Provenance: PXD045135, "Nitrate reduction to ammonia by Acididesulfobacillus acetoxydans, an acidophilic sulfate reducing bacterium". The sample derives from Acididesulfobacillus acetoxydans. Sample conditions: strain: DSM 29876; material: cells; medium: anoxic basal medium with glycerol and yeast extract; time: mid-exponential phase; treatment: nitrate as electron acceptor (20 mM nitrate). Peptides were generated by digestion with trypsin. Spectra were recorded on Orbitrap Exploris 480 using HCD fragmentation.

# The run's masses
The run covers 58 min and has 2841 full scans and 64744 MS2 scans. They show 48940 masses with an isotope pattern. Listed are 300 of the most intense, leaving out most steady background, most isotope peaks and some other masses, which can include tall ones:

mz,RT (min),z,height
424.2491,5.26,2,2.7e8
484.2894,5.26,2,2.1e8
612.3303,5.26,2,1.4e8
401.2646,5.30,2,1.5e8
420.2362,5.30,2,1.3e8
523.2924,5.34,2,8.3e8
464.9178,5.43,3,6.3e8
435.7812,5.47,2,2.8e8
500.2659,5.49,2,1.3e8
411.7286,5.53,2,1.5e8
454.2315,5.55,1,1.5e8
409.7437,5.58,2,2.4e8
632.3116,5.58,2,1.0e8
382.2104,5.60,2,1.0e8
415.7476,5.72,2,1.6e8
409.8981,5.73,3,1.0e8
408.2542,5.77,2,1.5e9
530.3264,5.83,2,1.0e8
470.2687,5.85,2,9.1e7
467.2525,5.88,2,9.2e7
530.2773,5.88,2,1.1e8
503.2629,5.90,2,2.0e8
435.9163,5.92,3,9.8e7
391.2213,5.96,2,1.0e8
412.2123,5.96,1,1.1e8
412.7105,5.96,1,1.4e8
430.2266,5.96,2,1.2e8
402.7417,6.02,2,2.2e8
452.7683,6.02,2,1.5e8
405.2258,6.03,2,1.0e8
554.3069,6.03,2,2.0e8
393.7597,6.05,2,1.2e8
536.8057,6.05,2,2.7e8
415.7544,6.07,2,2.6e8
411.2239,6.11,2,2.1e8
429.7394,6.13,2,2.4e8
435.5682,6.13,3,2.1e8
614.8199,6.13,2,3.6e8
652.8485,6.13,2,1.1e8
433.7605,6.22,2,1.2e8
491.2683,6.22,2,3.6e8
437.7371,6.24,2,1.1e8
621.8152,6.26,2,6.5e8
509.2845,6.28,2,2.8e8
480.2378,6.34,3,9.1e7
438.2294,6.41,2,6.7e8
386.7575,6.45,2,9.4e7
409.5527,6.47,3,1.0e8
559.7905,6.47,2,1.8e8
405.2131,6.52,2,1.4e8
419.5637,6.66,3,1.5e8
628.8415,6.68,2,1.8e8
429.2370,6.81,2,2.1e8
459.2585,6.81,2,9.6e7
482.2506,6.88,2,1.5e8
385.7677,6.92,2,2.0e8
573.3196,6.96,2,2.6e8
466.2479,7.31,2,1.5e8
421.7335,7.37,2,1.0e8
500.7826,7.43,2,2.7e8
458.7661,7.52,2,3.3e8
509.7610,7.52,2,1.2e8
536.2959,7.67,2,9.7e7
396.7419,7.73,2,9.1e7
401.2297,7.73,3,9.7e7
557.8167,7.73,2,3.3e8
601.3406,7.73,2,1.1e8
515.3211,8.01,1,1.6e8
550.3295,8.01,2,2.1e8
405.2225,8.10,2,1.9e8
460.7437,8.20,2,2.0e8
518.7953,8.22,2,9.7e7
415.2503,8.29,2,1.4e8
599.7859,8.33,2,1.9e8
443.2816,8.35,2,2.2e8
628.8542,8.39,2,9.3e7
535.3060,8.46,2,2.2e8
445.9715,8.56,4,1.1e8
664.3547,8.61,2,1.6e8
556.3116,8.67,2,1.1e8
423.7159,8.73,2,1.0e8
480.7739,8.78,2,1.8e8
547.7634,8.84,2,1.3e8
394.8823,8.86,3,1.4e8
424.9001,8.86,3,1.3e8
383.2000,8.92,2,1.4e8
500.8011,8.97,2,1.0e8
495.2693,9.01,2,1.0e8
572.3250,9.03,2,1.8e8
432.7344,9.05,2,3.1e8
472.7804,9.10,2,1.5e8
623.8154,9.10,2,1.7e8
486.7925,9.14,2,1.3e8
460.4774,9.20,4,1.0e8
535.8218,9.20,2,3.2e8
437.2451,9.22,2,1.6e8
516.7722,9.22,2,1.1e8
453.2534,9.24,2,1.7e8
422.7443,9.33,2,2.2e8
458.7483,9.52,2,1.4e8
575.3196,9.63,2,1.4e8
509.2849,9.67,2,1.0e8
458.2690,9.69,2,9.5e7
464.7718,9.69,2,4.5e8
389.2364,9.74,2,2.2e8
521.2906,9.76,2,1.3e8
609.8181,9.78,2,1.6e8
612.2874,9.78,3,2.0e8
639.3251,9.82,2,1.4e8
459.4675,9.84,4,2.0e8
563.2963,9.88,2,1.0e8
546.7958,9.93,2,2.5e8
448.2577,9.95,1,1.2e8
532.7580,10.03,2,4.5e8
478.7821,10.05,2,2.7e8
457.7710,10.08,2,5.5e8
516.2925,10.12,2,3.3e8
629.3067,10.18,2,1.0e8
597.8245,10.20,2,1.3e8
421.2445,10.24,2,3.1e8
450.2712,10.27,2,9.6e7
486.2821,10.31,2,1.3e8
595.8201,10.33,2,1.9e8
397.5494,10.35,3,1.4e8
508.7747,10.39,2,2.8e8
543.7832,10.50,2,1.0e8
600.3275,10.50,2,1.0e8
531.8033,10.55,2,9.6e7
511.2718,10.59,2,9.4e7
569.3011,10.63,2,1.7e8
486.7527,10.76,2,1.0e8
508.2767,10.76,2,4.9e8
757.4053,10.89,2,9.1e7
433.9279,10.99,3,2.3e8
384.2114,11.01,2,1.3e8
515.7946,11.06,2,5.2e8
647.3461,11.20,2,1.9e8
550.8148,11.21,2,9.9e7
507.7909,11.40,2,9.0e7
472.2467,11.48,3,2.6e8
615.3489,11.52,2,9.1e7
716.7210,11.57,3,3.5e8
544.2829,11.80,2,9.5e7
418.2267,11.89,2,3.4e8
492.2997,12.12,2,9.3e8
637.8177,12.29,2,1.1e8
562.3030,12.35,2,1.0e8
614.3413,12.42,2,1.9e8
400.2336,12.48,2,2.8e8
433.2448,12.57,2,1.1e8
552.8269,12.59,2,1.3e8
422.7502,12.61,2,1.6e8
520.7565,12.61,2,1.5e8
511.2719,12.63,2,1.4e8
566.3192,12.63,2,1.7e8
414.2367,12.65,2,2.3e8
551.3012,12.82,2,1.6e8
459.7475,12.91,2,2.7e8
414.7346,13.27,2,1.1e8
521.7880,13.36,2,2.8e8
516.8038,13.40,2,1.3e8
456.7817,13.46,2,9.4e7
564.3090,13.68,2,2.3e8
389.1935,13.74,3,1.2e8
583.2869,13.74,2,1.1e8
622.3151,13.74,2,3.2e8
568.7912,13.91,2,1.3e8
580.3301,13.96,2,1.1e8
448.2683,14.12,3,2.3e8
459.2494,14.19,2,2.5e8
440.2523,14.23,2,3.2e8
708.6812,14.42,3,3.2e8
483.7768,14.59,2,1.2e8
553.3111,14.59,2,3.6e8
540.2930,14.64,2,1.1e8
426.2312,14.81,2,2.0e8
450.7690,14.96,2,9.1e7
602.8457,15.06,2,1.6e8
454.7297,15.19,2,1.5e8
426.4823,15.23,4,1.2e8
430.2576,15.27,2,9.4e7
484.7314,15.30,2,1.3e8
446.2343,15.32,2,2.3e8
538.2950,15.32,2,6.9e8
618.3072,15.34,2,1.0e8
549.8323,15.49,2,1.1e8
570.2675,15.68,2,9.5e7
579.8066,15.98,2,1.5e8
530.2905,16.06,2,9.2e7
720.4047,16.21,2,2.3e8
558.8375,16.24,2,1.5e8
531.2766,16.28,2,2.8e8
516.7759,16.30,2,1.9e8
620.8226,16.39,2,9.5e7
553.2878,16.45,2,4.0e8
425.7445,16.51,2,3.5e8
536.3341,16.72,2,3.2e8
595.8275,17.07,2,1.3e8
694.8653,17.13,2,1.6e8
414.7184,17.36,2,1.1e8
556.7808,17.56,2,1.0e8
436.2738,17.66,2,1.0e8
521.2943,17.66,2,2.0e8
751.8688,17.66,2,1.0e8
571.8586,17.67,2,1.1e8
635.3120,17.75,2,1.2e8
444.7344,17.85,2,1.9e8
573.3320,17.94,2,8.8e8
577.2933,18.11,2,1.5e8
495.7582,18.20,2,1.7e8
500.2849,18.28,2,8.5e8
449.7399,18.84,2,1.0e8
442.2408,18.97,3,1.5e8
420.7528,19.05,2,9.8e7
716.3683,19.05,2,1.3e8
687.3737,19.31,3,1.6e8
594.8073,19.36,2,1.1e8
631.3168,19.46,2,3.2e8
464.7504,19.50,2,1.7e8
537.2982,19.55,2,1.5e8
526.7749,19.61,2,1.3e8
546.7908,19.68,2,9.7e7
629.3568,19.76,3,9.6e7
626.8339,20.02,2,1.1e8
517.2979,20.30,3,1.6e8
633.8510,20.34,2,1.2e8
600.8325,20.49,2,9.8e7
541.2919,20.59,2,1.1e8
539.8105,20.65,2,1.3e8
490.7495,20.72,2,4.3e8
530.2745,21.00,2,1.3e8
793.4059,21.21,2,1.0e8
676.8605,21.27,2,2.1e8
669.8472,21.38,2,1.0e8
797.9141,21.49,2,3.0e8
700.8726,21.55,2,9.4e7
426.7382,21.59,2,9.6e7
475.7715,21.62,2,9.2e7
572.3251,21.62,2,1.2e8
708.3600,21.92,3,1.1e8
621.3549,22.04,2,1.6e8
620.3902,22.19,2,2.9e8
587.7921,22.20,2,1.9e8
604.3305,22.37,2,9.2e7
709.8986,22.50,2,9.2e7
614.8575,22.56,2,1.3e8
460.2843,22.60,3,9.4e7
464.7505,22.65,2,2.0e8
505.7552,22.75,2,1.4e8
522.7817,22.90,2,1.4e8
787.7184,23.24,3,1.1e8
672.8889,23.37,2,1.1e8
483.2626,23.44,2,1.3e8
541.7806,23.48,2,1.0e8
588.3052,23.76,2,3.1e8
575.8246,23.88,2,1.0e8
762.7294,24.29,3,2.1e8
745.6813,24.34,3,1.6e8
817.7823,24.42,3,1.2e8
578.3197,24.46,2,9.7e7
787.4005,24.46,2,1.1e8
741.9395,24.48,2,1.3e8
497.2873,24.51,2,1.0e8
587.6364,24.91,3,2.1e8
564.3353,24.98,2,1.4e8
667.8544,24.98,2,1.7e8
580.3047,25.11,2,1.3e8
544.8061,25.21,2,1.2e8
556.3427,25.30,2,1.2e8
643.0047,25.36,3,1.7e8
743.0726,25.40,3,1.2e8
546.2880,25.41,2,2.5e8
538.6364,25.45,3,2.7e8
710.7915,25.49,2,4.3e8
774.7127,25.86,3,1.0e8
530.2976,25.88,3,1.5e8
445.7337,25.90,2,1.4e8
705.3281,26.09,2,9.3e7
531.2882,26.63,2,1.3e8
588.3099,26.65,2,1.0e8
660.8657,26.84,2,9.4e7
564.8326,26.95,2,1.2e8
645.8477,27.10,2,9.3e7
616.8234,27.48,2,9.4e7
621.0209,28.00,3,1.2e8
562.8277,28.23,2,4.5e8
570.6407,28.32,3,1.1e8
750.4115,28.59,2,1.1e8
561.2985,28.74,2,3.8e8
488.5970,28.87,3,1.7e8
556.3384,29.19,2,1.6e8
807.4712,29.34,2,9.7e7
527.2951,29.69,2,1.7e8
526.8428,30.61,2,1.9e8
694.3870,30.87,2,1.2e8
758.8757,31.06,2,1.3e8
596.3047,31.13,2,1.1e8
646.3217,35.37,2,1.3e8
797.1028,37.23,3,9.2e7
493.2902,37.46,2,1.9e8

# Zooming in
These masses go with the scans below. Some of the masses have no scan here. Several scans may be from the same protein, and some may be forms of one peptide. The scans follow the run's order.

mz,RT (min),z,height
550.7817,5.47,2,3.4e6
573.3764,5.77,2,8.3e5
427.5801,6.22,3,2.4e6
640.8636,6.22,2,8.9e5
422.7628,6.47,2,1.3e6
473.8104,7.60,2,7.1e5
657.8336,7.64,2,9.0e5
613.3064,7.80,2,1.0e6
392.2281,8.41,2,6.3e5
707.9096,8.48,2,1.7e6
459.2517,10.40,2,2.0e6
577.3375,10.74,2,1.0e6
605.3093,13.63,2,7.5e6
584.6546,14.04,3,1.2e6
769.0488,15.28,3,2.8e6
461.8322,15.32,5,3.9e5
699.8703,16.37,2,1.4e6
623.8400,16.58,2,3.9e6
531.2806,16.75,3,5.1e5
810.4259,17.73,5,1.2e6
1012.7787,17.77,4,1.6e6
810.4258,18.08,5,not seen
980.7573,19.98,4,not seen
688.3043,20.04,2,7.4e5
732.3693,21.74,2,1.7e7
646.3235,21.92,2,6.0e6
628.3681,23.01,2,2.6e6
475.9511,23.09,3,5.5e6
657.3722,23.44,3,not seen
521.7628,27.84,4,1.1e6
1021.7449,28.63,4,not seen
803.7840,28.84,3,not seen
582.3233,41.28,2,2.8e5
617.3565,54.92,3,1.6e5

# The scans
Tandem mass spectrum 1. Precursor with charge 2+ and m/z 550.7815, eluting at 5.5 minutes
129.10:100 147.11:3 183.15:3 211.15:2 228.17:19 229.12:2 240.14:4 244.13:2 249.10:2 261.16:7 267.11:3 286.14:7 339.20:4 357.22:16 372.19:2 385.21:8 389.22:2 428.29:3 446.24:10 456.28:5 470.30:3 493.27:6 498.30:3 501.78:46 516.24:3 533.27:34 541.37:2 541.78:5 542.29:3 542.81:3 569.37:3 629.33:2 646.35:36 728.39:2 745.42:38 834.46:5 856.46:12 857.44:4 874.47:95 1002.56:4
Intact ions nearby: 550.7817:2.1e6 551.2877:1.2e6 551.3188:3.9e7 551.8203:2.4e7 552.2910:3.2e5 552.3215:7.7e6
Call: EHSMEIARK (confidence 0.90)
Marked peaks: y1-H2O at 129.10, y1 at 147.11, b2-H2O at 249.10, b2 at 267.11, y4-NH3 at 470.30, parent-H2O 2+ at 541.78, y7 at 834.46
Further peaks fit a co-eluting peptide: VKEVISGQNK, charge 2, m/z 551.32; its peaks: b2 at 228.17, y2 at 261.16, b3 at 357.22, y3 at 389.22, y4 at 446.24, b4 at 456.28, y5 at 533.27, y6 at 646.35, y7 at 745.42, y8 at 874.47, y9 at 1002.56

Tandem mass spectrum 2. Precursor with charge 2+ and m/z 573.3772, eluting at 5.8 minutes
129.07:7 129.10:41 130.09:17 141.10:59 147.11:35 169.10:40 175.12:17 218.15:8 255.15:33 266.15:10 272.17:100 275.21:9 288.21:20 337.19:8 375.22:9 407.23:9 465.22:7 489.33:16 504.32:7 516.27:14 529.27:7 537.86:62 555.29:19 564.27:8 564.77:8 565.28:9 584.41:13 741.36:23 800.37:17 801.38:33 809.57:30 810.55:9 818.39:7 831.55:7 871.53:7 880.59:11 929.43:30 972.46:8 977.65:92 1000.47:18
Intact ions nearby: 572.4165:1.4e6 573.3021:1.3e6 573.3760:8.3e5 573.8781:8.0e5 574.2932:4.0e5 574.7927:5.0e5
Call: APPAPKPIVKK (confidence 0.99)
Marked peaks: y1-H2O at 129.10, y1-NH3 at 130.09, a2 at 141.10, y1 at 147.11, b2 at 169.10, b3 at 266.15, y2 at 275.21, b4 at 337.19, y9 2+ at 489.33, y10 2+ at 537.86, y5 at 584.41, y7 at 809.57, b9 at 871.53, y8 at 880.59, y9 at 977.65

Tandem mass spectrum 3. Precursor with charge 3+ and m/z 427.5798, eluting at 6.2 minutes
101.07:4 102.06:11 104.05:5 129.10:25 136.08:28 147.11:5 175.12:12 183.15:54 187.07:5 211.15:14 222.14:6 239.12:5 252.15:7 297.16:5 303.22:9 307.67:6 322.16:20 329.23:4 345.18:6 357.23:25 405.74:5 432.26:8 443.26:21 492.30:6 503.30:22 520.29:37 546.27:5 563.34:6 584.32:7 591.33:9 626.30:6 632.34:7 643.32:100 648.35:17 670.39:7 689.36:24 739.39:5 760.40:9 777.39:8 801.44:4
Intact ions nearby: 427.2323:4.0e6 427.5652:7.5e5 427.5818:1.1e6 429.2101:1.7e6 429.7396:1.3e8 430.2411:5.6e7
Call: LKTHMGAVPAQK (confidence 0.90)
Marked peaks: imm(Q) at 101.07, imm(M) at 104.05, y1-H2O at 129.10, y1 at 147.11, y4 2+ at 222.14, y4 at 443.26, y11 2+ at 584.32, y7 at 670.39, b7 at 739.39, y8 at 801.44

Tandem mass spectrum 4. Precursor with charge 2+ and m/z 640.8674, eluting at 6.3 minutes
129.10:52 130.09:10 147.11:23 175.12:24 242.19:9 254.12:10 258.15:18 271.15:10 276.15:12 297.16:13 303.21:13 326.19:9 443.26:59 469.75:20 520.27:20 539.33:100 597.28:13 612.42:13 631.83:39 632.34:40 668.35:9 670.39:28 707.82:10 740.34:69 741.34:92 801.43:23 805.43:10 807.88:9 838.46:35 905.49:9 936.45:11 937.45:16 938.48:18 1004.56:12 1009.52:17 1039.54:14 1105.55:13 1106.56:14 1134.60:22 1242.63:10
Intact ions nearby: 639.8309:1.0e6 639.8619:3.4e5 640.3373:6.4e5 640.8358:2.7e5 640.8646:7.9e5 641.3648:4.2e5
Same neutral mass as scan 3, in a different charge state and at about the same time. The peaks in common include that scan's y1, y4, y7 and y8.
Call: LKTHMGAVPAQK (confidence 0.99)
Marked peaks: y1-H2O at 129.10, y1-NH3 at 130.09, y1 at 147.11, b2 at 242.19, y2-NH3 at 258.15, int PAQ at 297.16, y4 at 443.26, y9 2+ at 469.75, y10 2+ at 520.27, parent-NH3 2+ at 632.34, b6 at 668.35, y7 at 670.39, y8 at 801.43, b8 at 838.46, y9 at 938.48, y10 at 1039.54, b11 at 1134.60

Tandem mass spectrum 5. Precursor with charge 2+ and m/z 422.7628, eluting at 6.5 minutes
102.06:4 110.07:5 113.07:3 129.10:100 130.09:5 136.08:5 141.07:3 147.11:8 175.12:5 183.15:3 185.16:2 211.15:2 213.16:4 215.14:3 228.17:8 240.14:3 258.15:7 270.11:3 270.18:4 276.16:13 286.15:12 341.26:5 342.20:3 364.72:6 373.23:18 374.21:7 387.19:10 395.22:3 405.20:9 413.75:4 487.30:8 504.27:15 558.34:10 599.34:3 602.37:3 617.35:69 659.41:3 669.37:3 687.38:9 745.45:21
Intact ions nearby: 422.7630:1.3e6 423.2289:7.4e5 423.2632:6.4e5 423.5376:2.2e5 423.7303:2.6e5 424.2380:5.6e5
Call: VKLVEEK (confidence 0.99)
Marked peaks: imm(E) at 102.06, y1-H2O at 129.10, y1-NH3 at 130.09, y1 at 147.11, int LV-CO at 185.16, b2-NH3 at 211.15, int LV at 213.16, b2 at 228.17, y2-H2O at 258.15, y2 at 276.16, b3 at 341.26, int LVE at 342.20, y6-NH3 2+ at 364.72, y6 2+ at 373.23, y3-H2O at 387.19, y3 at 405.20, y4 at 504.27, y5-H2O at 599.34, y5 at 617.35, y6 at 745.45

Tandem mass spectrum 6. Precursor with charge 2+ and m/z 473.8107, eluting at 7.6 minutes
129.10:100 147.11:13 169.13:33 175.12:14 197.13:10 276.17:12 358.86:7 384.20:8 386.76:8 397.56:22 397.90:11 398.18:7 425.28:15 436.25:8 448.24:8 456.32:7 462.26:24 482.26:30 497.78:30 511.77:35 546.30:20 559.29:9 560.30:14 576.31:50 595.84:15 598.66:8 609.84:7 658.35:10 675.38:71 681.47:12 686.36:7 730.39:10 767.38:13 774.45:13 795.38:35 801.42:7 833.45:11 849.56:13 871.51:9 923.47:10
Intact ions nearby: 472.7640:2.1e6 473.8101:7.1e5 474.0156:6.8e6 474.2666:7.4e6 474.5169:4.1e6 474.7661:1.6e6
Call: PPAPKPIVK (confidence 0.75)
Marked peaks: y1-H2O at 129.10, y1 at 147.11, y8 2+ at 425.28, y4 at 456.32, y6 at 681.47, y8 at 849.56

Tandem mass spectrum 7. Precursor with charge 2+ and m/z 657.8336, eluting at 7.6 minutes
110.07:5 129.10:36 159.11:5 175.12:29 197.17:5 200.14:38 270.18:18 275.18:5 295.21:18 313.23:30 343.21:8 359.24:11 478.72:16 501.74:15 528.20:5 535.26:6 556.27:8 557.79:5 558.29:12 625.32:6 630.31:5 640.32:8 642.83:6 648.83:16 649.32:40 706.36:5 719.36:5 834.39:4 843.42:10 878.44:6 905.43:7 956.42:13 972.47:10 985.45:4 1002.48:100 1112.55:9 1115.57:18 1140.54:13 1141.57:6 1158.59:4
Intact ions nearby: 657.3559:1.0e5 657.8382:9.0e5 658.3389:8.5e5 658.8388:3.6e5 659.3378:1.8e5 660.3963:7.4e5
Call: SVREHSMEIAR (confidence 0.99)
Marked peaks: imm(H) at 110.07, a2 at 159.11, y1 at 175.12, b3 at 343.21, y3 at 359.24, b8 2+ at 478.72, b9 2+ at 535.26, y9-NH3 2+ at 556.27, parent-H2O 2+ at 648.83, parent-NH3 2+ at 649.32, y6 at 706.36, y7 at 843.42, b8 at 956.42, y8 at 972.47, a10 at 1112.55, b10 at 1140.54

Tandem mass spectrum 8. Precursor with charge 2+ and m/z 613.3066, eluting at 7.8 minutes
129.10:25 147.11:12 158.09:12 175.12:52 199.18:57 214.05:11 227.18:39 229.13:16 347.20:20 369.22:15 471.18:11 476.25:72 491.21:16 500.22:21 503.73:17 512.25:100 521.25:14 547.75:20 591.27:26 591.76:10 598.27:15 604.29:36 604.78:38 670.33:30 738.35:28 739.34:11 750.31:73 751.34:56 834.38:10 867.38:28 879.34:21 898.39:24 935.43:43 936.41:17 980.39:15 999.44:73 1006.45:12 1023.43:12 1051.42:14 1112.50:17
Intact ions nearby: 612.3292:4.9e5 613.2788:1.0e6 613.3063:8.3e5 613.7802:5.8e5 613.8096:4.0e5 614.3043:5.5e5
Call: ILTM(+15.99)TETGSEK (confidence 0.99)
Marked peaks: y1-H2O at 129.10, y1 at 147.11, a2 at 199.18, b2 at 227.18, y9-H2O 2+ at 491.21, y9 2+ at 500.22, y5 at 521.25, y10-H2O 2+ at 547.75, parent-H2O 2+ at 604.29, parent-NH3 2+ at 604.78, y7 at 751.34, y8-CH4SO at 834.38, y8 at 898.39, y9-CH4SO at 935.43, y9 at 999.44, y10 at 1112.50
Further peaks fit a co-eluting peptide: SDREFDETAR, charge 2, m/z 613.28; its peaks: y1 at 175.12, y3 at 347.20, y4 at 476.25, y5 at 591.27, b6 at 750.31, y7 at 867.38, b8 at 980.39

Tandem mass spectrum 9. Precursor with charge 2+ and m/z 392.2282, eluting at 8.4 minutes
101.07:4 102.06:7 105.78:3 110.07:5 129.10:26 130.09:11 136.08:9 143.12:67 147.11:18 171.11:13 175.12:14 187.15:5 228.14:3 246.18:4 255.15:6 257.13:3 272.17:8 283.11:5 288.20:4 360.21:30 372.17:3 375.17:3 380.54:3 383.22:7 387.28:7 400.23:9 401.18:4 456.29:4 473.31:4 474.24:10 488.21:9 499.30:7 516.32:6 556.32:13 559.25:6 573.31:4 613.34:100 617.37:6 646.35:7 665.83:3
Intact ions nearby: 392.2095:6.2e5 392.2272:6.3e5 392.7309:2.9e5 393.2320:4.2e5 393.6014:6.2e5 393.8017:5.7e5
Call: GLGGVQPR (confidence 0.99)
Marked peaks: imm(Q) at 101.07, a2 at 143.12, b2 at 171.11, y1 at 175.12, b3 at 228.14, y2-NH3 at 255.15, y2 at 272.17, parent-H2O 2+ at 383.22, y3 at 400.23, y4 at 499.30, y5 at 556.32, y6 at 613.34

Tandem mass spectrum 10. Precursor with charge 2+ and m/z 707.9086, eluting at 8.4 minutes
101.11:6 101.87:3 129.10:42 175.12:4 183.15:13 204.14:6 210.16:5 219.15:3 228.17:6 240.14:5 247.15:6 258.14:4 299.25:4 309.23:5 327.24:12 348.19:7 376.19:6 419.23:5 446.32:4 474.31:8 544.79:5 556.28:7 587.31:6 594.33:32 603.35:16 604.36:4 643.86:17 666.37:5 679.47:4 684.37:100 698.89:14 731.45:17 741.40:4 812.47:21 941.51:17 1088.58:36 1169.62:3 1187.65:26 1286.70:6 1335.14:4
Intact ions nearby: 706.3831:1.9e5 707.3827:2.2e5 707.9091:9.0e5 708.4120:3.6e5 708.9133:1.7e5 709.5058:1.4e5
Call: KVVFEKPPAAGSGK (confidence 0.99)
Marked peaks: a1 at 101.11, y1-H2O at 129.10, y2 at 204.14, b2-H2O at 210.16, int VF-CO at 219.15, b2 at 228.17, int PAA at 240.14, int VF at 247.15, int EK at 258.14, a3 at 299.25, b3-H2O at 309.23, b3 at 327.24, y4 at 348.19, int VFE at 376.19, y5 at 419.23, b4 at 474.31, y11 2+ at 544.79, y7 at 587.31, y12 2+ at 594.33, b5 at 603.35, y13 2+ at 643.86, y8 at 684.37, b6 at 731.45, y9 at 812.47, y10 at 941.51, y11 at 1088.58, y12-H2O at 1169.62, y12 at 1187.65, y13 at 1286.70

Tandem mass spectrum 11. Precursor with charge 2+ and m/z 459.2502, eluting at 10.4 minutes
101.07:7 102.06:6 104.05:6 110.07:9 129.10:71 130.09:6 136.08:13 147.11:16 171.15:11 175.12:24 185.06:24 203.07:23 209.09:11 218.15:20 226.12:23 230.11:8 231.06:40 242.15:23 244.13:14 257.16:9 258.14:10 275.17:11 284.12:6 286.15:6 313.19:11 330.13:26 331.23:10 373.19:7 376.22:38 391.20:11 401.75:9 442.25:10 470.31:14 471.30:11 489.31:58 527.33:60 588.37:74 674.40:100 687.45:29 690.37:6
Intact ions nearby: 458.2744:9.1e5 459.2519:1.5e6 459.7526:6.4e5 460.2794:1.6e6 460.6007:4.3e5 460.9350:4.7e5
Call: DDVVLTQK (confidence 0.90)
Marked peaks: imm(Q) at 101.07, y1-H2O at 129.10, y1-NH3 at 130.09, y1 at 147.11, a2 at 203.07, b2 at 231.06, y2-H2O at 257.16, y2-NH3 at 258.14, y2 at 275.17, b3 at 330.13, y3 at 376.22, y4-H2O at 471.30, y4 at 489.31, y5 at 588.37, y6 at 687.45

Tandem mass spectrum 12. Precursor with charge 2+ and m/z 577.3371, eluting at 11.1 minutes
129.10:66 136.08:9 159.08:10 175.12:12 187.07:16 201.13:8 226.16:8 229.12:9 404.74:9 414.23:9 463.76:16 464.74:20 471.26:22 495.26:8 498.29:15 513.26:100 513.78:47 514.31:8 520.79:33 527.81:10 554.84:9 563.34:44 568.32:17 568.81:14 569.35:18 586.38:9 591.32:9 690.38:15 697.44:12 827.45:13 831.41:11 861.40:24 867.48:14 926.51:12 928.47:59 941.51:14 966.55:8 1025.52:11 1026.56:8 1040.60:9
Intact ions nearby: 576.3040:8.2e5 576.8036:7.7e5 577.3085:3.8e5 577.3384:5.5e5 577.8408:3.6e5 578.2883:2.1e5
Call: KVVHVELSSR (confidence 0.90)
Marked peaks: y1 at 175.12, y7 2+ at 414.23, y8 2+ at 463.76, y6 at 690.38, y8 at 926.51

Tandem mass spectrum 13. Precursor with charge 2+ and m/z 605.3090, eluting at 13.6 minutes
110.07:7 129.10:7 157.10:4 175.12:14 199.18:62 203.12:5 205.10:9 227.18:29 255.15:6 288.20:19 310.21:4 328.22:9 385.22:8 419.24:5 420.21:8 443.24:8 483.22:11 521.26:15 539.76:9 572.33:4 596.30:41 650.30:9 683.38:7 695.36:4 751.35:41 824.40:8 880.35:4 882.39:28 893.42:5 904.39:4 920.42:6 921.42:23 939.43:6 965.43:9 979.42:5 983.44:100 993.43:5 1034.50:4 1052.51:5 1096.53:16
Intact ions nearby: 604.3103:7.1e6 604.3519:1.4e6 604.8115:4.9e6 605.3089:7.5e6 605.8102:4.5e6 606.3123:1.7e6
Relative to scan 8, this peptide measures about 16.00 Da lighter. Shared peaks include that scan's b2, y5 and y7. Moved by the same mass: scan 8's y8 to 882.39, y9 to 983.44, y10 to 1096.53.
Call: ILTMTETGSEK (confidence 0.99)
Marked peaks: y1-H2O at 129.10, a2 at 199.18, b2 at 227.18, b3-H2O at 310.21, b3 at 328.22, y4 at 420.21, y9-H2O 2+ at 483.22, y5 at 521.26, y10-H2O 2+ at 539.76, parent-H2O 2+ at 596.30, y6 at 650.30, y7 at 751.35, y8 at 882.39, y9-H2O at 965.43, y9 at 983.44, y10 at 1096.53

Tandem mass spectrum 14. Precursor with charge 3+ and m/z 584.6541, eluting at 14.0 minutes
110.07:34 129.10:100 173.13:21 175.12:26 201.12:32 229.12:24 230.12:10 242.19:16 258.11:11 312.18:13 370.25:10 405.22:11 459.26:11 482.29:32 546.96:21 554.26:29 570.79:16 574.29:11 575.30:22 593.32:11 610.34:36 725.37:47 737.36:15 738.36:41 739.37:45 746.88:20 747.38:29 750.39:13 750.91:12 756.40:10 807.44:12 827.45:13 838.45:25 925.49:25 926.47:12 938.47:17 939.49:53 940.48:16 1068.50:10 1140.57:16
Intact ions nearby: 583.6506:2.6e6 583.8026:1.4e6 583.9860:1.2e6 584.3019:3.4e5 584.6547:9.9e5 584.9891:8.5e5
Call: IKQEIGSASLDQGLHR (confidence 0.99)
Marked peaks: imm(H) at 110.07, y1 at 175.12, b2 at 242.19, y2 at 312.18, b3 at 370.25, y4 at 482.29, y15 3+ at 546.96, y11 2+ at 570.79, y5-NH3 at 593.32, y5 at 610.34, y6 at 725.37, y14-H2O 2+ at 746.88, y14-NH3 2+ at 747.38, y7 at 838.45, y8 at 925.49, y11 at 1140.57

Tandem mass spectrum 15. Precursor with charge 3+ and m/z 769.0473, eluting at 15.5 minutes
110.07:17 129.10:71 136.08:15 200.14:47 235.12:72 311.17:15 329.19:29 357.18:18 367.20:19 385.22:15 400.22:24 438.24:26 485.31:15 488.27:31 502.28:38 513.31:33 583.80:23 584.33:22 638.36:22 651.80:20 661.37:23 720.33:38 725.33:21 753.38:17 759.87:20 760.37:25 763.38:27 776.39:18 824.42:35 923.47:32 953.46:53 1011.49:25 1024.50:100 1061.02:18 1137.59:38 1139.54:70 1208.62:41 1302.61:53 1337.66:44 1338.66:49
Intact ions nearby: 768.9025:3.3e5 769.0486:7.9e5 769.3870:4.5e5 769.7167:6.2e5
Call: SPVTLRDPHYSEFDTQKER (confidence 0.99)
Marked peaks: imm(H) at 110.07, imm(Y) at 136.08, b4-H2O at 367.20, b4 at 385.22, b9 2+ at 502.28, b10 2+ at 583.80, y10 2+ at 651.80, y5 at 661.37, y11 2+ at 720.33, y12-H2O 2+ at 759.87, y12-H2O 2+ 13C at 760.37, parent-NH3 3+ at 763.38, y6 at 776.39, y7 at 923.47, y16 2+ at 1011.49, y17 2+ at 1061.02, y9 at 1139.54, y10 at 1302.61
Further peaks fit a co-eluting peptide: AKEALAEADTVAGYK, charge 2, m/z 768.90; its peaks: b2 at 200.14, b3 at 329.19, b4 at 400.22, y4 at 438.24, b5 at 513.31, y6 at 638.36, y7 at 753.38, y8 at 824.42, y9 at 953.46, y10 at 1024.50, y11 at 1137.59, y12 at 1208.62, y13 at 1337.66

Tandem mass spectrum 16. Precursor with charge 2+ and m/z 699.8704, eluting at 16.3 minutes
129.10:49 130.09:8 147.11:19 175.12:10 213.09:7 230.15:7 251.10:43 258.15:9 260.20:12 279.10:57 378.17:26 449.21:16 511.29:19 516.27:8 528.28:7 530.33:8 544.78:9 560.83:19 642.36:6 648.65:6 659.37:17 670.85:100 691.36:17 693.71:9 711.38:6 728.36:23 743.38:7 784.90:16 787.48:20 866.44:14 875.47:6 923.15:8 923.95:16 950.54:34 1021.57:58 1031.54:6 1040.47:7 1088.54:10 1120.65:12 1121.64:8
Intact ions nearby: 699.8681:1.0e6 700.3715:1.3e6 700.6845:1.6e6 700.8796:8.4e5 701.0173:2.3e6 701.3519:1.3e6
Call: DYVAYKENGVLK (confidence 0.99)
Marked peaks: y1-H2O at 129.10, y1-NH3 at 130.09, y1 at 147.11, int KE-CO at 230.15, a2 at 251.10, int KE at 258.15, y2 at 260.20, b2 at 279.10, b3 at 378.17, b4 at 449.21, y9 2+ at 511.29, y5 at 530.33, y10 2+ at 560.83, y11 2+ at 642.36, y6 at 659.37, parent-NH3 2+ at 691.36, y7 at 787.48, y8 at 950.54, y9 at 1021.57, b9 at 1040.47

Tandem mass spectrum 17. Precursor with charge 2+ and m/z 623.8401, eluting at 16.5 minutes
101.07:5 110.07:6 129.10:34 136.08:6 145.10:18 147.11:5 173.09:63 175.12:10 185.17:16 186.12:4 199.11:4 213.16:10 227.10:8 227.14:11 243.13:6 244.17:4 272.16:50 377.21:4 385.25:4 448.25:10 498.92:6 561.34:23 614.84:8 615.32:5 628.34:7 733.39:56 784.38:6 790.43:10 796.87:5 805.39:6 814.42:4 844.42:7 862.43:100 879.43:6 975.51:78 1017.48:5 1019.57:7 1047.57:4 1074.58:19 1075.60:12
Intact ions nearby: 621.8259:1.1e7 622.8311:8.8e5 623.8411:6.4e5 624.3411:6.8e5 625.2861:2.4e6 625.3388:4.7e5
Call: TAVIEGDIATTR (confidence 0.99)
Marked peaks: a2 at 145.10, b2 at 173.09, y1 at 175.12, int VI-CO at 185.17, int VI at 213.16, int IE at 243.13, a3 at 244.17, b3 at 272.16, y3 at 377.21, b4 at 385.25, y4 at 448.25, y5 at 561.34, parent-H2O 2+ at 614.84, parent-NH3 2+ at 615.32, y7 at 733.39, y8-H2O at 844.42, y8 at 862.43, y9 at 975.51, y10 at 1074.58

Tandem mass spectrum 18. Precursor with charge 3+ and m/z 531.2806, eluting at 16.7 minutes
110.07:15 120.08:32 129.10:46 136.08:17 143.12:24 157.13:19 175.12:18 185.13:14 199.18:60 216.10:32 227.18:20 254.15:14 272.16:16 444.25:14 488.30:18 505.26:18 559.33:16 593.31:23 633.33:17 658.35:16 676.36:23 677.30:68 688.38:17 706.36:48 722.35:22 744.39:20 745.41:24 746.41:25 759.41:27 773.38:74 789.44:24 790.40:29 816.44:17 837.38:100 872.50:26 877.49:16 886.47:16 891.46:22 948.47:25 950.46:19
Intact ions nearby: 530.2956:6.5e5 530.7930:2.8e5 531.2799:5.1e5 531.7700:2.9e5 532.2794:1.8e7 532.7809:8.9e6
Call: AGSGNSFVLAEAGAGRK (confidence 0.90)
Marked peaks: imm(F) at 120.08, y1-H2O at 129.10, b3 at 216.10, y5 at 488.30, y6 at 559.33, y7 at 688.38, y8 at 759.41, y9 at 872.50
Further peaks fit a co-eluting peptide: LLDEGM(+15.99)LTR, charge 2, m/z 532.28; its peaks: y1 at 175.12, b2 at 227.18, y5 at 593.31, y6 at 722.35, y7 at 837.38, y8 at 950.46

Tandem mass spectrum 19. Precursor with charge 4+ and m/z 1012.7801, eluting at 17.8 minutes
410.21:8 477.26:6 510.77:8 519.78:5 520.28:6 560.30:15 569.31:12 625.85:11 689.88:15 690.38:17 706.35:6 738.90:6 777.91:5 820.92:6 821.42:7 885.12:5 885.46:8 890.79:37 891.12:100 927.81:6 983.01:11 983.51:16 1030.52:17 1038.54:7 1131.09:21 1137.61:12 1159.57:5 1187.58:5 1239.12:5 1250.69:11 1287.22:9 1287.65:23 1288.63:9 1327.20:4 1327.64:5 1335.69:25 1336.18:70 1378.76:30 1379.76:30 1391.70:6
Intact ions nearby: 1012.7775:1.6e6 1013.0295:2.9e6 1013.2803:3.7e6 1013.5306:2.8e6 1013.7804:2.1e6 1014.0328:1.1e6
Call: KNPHPVTYTVIQPPSQPAQPSPEAPVKEPSPTAQASSGK (confidence 0.90)
Marked peaks: int QPPS at 410.21, b4 at 477.26, b9-H2O 2+ at 510.77, b9 2+ at 519.78, b9 2+ 13C at 520.28, b10-H2O 2+ at 560.30, b10 2+ at 569.31, b11 2+ at 625.85, b12 2+ at 689.88, b12 2+ 13C at 690.38, y16 2+ at 777.91, y27 3+ at 890.79, y27 3+ 13C at 891.12, y20 2+ at 983.01, y20 2+ 13C at 983.51, y11 at 1030.52, b9 at 1038.54, y23 2+ at 1131.09, b10 at 1137.61, y12 at 1159.57, b23-NH3 2+ at 1239.12, b11 at 1250.69, y13 at 1287.65, y27 2+ at 1335.69, y27 2+ 13C at 1336.18, b12 at 1378.76, b12 13C at 1379.76

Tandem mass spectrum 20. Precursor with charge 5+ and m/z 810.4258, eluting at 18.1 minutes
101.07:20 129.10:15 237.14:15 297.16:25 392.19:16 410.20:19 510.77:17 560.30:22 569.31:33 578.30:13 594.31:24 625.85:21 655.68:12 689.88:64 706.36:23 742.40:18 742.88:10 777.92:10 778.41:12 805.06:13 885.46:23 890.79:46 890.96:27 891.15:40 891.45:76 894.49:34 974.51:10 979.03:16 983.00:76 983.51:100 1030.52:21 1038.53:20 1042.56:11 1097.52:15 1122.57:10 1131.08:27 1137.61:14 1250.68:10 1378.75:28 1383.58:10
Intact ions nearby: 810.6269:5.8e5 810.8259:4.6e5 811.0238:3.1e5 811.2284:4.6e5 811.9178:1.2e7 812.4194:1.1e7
Same neutral mass as scan 19, at another charge and at about the same time. Recurring here: that scan's b11 2+, b12, b12 2+, y11, y16 2+, y20 2+, y23 2+ and y27 3+.
Call: KNPHPVTYTVIQPPSQPAQPSPEAPVKEPSPTAQASSGK (confidence 0.90)
Marked peaks: imm(Q) at 101.07, y1-H2O at 129.10, int QPA at 297.16, int QPPS at 410.20, b9-H2O 2+ at 510.77, b10-H2O 2+ at 560.30, b10 2+ at 569.31, int PPSQPA at 578.30, y18 3+ at 594.31, b11 2+ at 625.85, y20 3+ at 655.68, b12 2+ at 689.88, y15 2+ at 742.40, y16 2+ at 777.92, y27 3+ at 890.79, y18 2+ at 890.96, b16 2+ at 894.49, y20 2+ at 983.00, y20 2+ 13C at 983.51, y11 at 1030.52, b19 2+ at 1042.56, y23-NH3 2+ at 1122.57, y23 2+ at 1131.08, b10 at 1137.61, b11 at 1250.68, b12 at 1378.75

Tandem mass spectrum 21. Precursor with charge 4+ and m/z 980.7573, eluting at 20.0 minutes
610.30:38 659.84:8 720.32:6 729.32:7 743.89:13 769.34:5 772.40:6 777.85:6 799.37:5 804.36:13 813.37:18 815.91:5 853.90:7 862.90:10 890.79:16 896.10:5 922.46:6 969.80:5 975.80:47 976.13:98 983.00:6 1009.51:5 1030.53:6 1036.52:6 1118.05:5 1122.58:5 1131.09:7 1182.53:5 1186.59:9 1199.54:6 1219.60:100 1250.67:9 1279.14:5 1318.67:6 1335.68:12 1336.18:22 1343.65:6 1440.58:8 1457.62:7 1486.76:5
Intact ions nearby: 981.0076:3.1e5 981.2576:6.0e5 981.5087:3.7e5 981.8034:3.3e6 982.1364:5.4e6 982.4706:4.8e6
Relative to scan 19, this peptide measures about 128.09 Da lighter. Recurring here: that scan's y11, y20 2+, y23 2+, y27 2+ and y27 3+. Shifted by that mass: that scan's b10 to 1009.51 (b9 here), b12 to 1250.67 (b11 here).
Call: NPHPVTYTVIQPPSQPAQPSPEAPVKEPSPTAQASSGK (confidence 0.60)
Marked peaks: y27 3+ at 890.79, y20 2+ at 983.00, b9 at 1009.51, y11 at 1030.53, y23-NH3 2+ at 1122.58, y23 2+ at 1131.09, y24-NH3 2+ at 1186.59, b11 at 1250.67, y27 2+ at 1335.68, y27 2+ 13C at 1336.18

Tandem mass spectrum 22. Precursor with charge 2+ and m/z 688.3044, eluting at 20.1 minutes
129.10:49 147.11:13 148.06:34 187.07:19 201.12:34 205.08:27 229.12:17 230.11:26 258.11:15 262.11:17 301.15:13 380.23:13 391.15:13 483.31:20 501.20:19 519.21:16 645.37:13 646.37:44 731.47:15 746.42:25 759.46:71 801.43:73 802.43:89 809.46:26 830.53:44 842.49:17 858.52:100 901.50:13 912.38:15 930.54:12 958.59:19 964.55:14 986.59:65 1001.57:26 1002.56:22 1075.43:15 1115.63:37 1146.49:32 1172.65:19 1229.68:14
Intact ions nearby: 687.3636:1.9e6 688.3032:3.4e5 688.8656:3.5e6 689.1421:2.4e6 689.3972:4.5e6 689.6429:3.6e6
Call: TQAYYDSGEWR (confidence 0.90)
Marked peaks: b2 at 230.11, b3 at 301.15, y7 at 912.38, y8 at 1075.43, y9 at 1146.49

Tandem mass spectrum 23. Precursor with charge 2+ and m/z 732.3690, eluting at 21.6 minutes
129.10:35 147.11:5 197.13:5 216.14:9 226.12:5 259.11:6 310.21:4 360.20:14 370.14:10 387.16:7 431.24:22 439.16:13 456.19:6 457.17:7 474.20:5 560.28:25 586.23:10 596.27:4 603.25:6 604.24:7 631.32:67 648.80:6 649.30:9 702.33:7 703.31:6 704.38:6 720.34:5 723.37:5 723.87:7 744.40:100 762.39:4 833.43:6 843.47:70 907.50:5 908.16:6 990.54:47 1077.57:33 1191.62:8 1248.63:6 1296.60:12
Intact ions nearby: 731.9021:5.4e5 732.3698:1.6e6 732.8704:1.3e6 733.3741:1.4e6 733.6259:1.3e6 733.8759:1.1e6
Against scan 18, the neutral mass is about 128.10 Da lighter. Moved by the same mass: that scan's y5 to 360.20 (y4 here), y6 to 431.24 (y5 here), y7 to 560.28 (y6 here), y8 to 631.32 (y7 here), y9 to 744.40 (y8 here).
Call: AGSGNSFVLAEAGAGR (confidence 0.99)
Marked peaks: int SGN at 259.11, y4 at 360.20, b5-NH3 at 370.14, b5 at 387.16, y5 at 431.24, b6-H2O at 456.19, b6-NH3 at 457.17, b6 at 474.20, y6 at 560.28, b7-H2O at 603.25, b7-NH3 at 604.24, y7 at 631.32, b8-H2O at 702.33, b8-NH3 at 703.31, b8 at 720.34, parent-H2O 2+ at 723.37, parent-H2O 2+ 13C at 723.87, y8 at 744.40, y9 at 843.47, y10 at 990.54, y11 at 1077.57, y12 at 1191.62, y13 at 1248.63

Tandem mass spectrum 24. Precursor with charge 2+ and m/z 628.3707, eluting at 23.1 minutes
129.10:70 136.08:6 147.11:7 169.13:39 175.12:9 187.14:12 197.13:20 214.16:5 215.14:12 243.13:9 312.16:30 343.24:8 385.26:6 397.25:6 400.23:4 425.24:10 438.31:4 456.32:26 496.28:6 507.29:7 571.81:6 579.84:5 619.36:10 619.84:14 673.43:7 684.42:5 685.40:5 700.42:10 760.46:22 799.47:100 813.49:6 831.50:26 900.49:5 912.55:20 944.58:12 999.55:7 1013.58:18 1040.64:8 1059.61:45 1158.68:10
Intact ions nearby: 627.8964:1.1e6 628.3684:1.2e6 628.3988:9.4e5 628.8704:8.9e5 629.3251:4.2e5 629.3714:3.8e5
Call: PVDLASGIEKVK (confidence 0.99)
Marked peaks: y1-H2O at 129.10, y1 at 147.11, a2 at 169.13, b2 at 197.13, b3 at 312.16, a4 at 397.25, b4 at 425.24, b5 at 496.28, y11 2+ at 579.84, y6 at 673.43, y7 at 760.46, y8-H2O at 813.49, y8 at 831.50, y9 at 944.58, y10 at 1059.61, y11 at 1158.68

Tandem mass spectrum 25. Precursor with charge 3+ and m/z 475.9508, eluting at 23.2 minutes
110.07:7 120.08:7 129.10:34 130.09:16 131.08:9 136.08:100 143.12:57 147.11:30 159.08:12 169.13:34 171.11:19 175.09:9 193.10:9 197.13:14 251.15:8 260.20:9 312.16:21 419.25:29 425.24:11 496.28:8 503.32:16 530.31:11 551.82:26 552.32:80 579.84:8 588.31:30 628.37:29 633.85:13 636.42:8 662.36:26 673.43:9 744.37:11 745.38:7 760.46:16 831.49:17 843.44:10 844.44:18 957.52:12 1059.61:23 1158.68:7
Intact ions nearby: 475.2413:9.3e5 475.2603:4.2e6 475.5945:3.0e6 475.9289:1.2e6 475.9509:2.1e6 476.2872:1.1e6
Compared with scan 24, the neutral mass is about 170.10 Da heavier. Shared peaks include scan 24's y1, y6, y7, y8, y10, y11 and y11 2+.
Call: AVPVDLASGIEKVK (confidence 0.99)
Marked peaks: y1-H2O at 129.10, y1-NH3 at 130.09, a2 at 143.12, y1 at 147.11, b2 at 171.11, int PVD at 312.16, y12 3+ at 419.25, int PVDL at 425.24, int PVDLA at 496.28, y4 at 503.32, y10 2+ at 530.31, y11 2+ at 579.84, y12 2+ at 628.37, y6 at 673.43, y7 at 760.46, y8 at 831.49, y10 at 1059.61, y11 at 1158.68

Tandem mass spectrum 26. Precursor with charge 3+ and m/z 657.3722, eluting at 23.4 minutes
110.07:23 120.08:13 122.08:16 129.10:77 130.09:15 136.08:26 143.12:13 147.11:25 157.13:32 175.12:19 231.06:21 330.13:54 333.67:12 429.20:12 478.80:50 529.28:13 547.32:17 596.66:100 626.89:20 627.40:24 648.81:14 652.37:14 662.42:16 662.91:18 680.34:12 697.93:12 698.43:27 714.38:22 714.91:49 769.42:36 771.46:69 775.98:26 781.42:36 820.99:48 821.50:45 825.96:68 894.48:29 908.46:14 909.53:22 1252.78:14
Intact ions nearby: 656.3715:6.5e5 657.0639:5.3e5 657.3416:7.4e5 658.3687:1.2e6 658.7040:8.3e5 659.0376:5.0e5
Relative to scan 11, the neutral mass is about 1052.61 Da heavier. Recurring here: that scan's b2, b3 and y1.
Call: DDVVLTQKDVRELQLAK (confidence 0.90)
Marked peaks: y1-H2O at 129.10, y1-NH3 at 130.09, y1 at 147.11, b2 at 231.06, b3 at 330.13, b4 at 429.20, y8 2+ at 478.80, y12 2+ at 714.91, y13 2+ at 771.46, y14 2+ at 820.99

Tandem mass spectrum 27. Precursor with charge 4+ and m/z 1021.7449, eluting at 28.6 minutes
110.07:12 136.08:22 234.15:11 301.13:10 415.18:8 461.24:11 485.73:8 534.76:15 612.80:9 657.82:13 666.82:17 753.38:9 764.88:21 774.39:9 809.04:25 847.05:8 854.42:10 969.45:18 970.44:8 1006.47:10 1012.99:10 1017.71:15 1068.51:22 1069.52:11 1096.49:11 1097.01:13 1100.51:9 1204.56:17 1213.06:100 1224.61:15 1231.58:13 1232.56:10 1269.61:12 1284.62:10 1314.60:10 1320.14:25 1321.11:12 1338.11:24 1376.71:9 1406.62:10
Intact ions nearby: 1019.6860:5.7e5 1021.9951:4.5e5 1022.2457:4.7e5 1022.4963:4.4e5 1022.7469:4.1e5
Call: HYNPQLTDVYTLTLPESTDKTTEPDDRFNETLDSK (confidence 0.90)
Marked peaks: imm(H) at 110.07, imm(Y) at 136.08, y2 at 234.15, b2 at 301.13, b3 at 415.18, b9 2+ at 534.76, y10 2+ at 612.80, b11-H2O 2+ at 657.82, b11 2+ at 666.82, b6 at 753.38, b13-H2O 2+ at 764.88, y21 3+ at 809.04, b7 at 854.42, b8 at 969.45, b9 at 1068.51, y21-NH3 2+ at 1204.56, y21 2+ at 1213.06, y10 at 1224.61, b10 at 1231.58, y22 2+ at 1269.61, b11-H2O at 1314.60, y23 2+ at 1320.14

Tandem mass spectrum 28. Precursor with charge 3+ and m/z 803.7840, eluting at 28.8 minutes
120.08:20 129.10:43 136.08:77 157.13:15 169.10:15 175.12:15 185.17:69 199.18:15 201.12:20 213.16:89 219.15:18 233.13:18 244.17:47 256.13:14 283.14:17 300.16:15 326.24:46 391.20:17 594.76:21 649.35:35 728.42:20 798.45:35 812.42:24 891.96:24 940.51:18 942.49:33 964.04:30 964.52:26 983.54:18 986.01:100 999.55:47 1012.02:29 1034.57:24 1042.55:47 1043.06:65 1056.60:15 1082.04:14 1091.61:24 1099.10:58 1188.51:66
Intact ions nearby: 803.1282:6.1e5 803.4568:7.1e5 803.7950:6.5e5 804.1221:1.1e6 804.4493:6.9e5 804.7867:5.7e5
Call: LVLLSTTEGNDKVVKYPVMFR (confidence 0.90)
Marked peaks: imm(F) at 120.08, imm(Y) at 136.08, y1 at 175.12, a2 at 185.17, int LS at 201.12, b2 at 213.16, b3 at 326.24, y5 at 649.35, y6 at 812.42, y15 2+ at 891.96, y7 at 940.51, y16 2+ at 942.49, y17 2+ at 986.01, y18 2+ at 1042.55, y18 2+ 13C at 1043.06, y19 2+ at 1099.10

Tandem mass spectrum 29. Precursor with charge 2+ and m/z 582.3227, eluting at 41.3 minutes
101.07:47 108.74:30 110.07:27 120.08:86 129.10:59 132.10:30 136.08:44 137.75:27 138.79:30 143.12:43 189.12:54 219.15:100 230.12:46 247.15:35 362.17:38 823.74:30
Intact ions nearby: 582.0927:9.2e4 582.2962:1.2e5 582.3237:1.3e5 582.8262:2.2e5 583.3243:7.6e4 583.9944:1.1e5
Call: FVDALSLTQGL (confidence 0.90)
Marked peaks: imm(Q) at 101.07, imm(F) at 120.08, y1 at 132.10, y2 at 189.12, a2 at 219.15, b2 at 247.15, b3 at 362.17

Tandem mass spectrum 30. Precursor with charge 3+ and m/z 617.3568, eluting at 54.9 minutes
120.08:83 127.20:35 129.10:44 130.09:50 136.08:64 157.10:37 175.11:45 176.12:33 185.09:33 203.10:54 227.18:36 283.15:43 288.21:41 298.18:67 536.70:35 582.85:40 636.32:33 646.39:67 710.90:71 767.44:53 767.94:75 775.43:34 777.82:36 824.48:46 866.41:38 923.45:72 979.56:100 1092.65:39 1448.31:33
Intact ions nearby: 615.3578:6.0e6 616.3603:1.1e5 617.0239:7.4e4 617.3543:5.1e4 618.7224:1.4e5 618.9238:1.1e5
Call: TTLLEQALGYLTKELR isolated at M+1 (confidence 0.90)
Marked peaks: imm(Y) at 136.08, a2 at 175.11, b2-H2O at 185.09, b2 at 203.10, int LL at 227.18, y2 at 288.21, b3-H2O at 298.18, y5 at 646.39, y12 2+ at 710.90, y13 2+ at 767.44, y13 2+ 13C at 767.94, y8 at 979.56, y9 at 1092.65

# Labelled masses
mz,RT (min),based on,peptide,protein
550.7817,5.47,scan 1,EHSMEIARK,2Fe-2S ferredoxin-type iron-sulfur binding domain protein (A0A8S0XXD4)
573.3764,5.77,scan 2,APPAPKPIVKK,Quinonprotein alcohol dehydrogenase-like superfamily (A0A8S0XXM2)
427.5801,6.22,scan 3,LKTHMGAVPAQK,MotA/TolQ/ExbB proton channel family (A0A8S0WI96)
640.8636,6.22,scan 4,LKTHMGAVPAQK,MotA/TolQ/ExbB proton channel family (A0A8S0WI96)
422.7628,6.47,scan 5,VKLVEEK,2Fe-2S ferredoxin-type iron-sulfur binding domain protein (A0A8S0XXD4)
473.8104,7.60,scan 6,PPAPKPIVK (uncertain),"Quinonprotein alcohol dehydrogenase-like superfamily (A0A8S0XXM2), if the peptide is right"
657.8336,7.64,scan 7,SVREHSMEIAR,2Fe-2S ferredoxin-type iron-sulfur binding domain protein (A0A8S0XXD4)
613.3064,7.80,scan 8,ILTM(+15.99)TETGSEK,Quinonprotein alcohol dehydrogenase-like superfamily (A0A8S0XXM2)
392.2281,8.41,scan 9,GLGGVQPR,4-hydroxybenzoyl-CoA reductase subunit alpha (A0A8S0X4W5)
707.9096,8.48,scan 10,KVVFEKPPAAGSGK,Quinonprotein alcohol dehydrogenase-like superfamily (A0A8S0XXM2)
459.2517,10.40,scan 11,DDVVLTQK,2Fe-2S ferredoxin-type iron-sulfur binding domain protein (A0A8S0XXD4)
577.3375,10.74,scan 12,KVVHVELSSR,2Fe-2S ferredoxin-type iron-sulfur binding domain protein (A0A8S0XXD4)
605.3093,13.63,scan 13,ILTMTETGSEK,Quinonprotein alcohol dehydrogenase-like superfamily (A0A8S0XXM2)
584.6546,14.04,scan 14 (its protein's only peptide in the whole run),IKQEIGSASLDQGLHR,DUF445 domain-containing protein (A0A8S0WEV0) (rests on one peptide)
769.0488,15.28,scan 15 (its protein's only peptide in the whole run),SPVTLRDPHYSEFDTQKER,Uncharacterized protein (A0A8S0W8L4) (rests on one peptide)
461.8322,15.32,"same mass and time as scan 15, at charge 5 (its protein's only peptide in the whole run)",SPVTLRDPHYSEFDTQKER,Uncharacterized protein (A0A8S0W8L4) (rests on one peptide)
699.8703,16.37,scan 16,DYVAYKENGVLK,Quinonprotein alcohol dehydrogenase-like superfamily (A0A8S0XXM2)
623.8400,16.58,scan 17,TAVIEGDIATTR,Hydrogenase accessory protein HypB (A0A8S0XXC8)
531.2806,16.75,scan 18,AGSGNSFVLAEAGAGRK,2Fe-2S ferredoxin-type iron-sulfur binding domain protein (A0A8S0XXD4)
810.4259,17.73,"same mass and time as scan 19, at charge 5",KNPHPVTYTVIQPPSQPAQPSPEAPVKEPSPTAQASSGK,Quinonprotein alcohol dehydrogenase-like superfamily (A0A8S0XXM2)
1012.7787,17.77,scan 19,KNPHPVTYTVIQPPSQPAQPSPEAPVKEPSPTAQASSGK,Quinonprotein alcohol dehydrogenase-like superfamily (A0A8S0XXM2)
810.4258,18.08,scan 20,KNPHPVTYTVIQPPSQPAQPSPEAPVKEPSPTAQASSGK,Quinonprotein alcohol dehydrogenase-like superfamily (A0A8S0XXM2)
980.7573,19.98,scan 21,NPHPVTYTVIQPPSQPAQPSPEAPVKEPSPTAQASSGK (uncertain),"Quinonprotein alcohol dehydrogenase-like superfamily (A0A8S0XXM2), if the peptide is right"
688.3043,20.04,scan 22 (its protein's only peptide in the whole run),TQAYYDSGEWR,Oxidoreductase domain protein (A0A8S0WHE0) (rests on one peptide)
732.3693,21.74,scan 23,AGSGNSFVLAEAGAGR,2Fe-2S ferredoxin-type iron-sulfur binding domain protein (A0A8S0XXD4)
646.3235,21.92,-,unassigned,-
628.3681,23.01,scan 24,PVDLASGIEKVK,2Fe-2S ferredoxin-type iron-sulfur binding domain protein (A0A8S0XXD4)
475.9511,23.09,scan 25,AVPVDLASGIEKVK,2Fe-2S ferredoxin-type iron-sulfur binding domain protein (A0A8S0XXD4)
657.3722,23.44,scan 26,DDVVLTQKDVRELQLAK,2Fe-2S ferredoxin-type iron-sulfur binding domain protein (A0A8S0XXD4)
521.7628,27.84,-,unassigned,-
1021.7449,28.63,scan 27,HYNPQLTDVYTLTLPESTDKTTEPDDRFNETLDSK,Quinonprotein alcohol dehydrogenase-like superfamily (A0A8S0XXM2)
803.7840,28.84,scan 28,LVLLSTTEGNDKVVKYPVMFR,Hydrogenase accessory protein HypB (A0A8S0XXC8)
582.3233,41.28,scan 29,FVDALSLTQGL,2Fe-2S ferredoxin-type iron-sulfur binding domain protein (A0A8S0XXD4)
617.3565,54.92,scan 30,TTLLEQALGYLTKELR isolated at M+1,Hydrogenase accessory protein HypB (A0A8S0XXC8)

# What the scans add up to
- Scans 1, 5, 7, 11, 12, 18, 23, 24, 25, 26 and 29: 11 peptides of 2Fe-2S ferredoxin-type iron-sulfur binding domain protein (DEACI_0771, A0A8S0XXD4). These scans cover residues 64-70, 107-120, 469-502, 574-594 and 601-611 of its 611 residues.
- Scans 2, 8, 10, 13, 16, 19, 20 and 27: 6 peptides of Quinonprotein alcohol dehydrogenase-like superfamily (DEACI_2537, A0A8S0XXM2). These scans cover residues 66-77, 85-98, 121-159, 195-240 and 358-368 of its 450 residues. Scans 6 and 21 may belong here too.
- Scans 17, 28 and 30: 3 peptides of Hydrogenase accessory protein HypB (DEACI_1592, A0A8S0XXC8). These scans cover residues 45-72 and 137-157 of its 223 residues.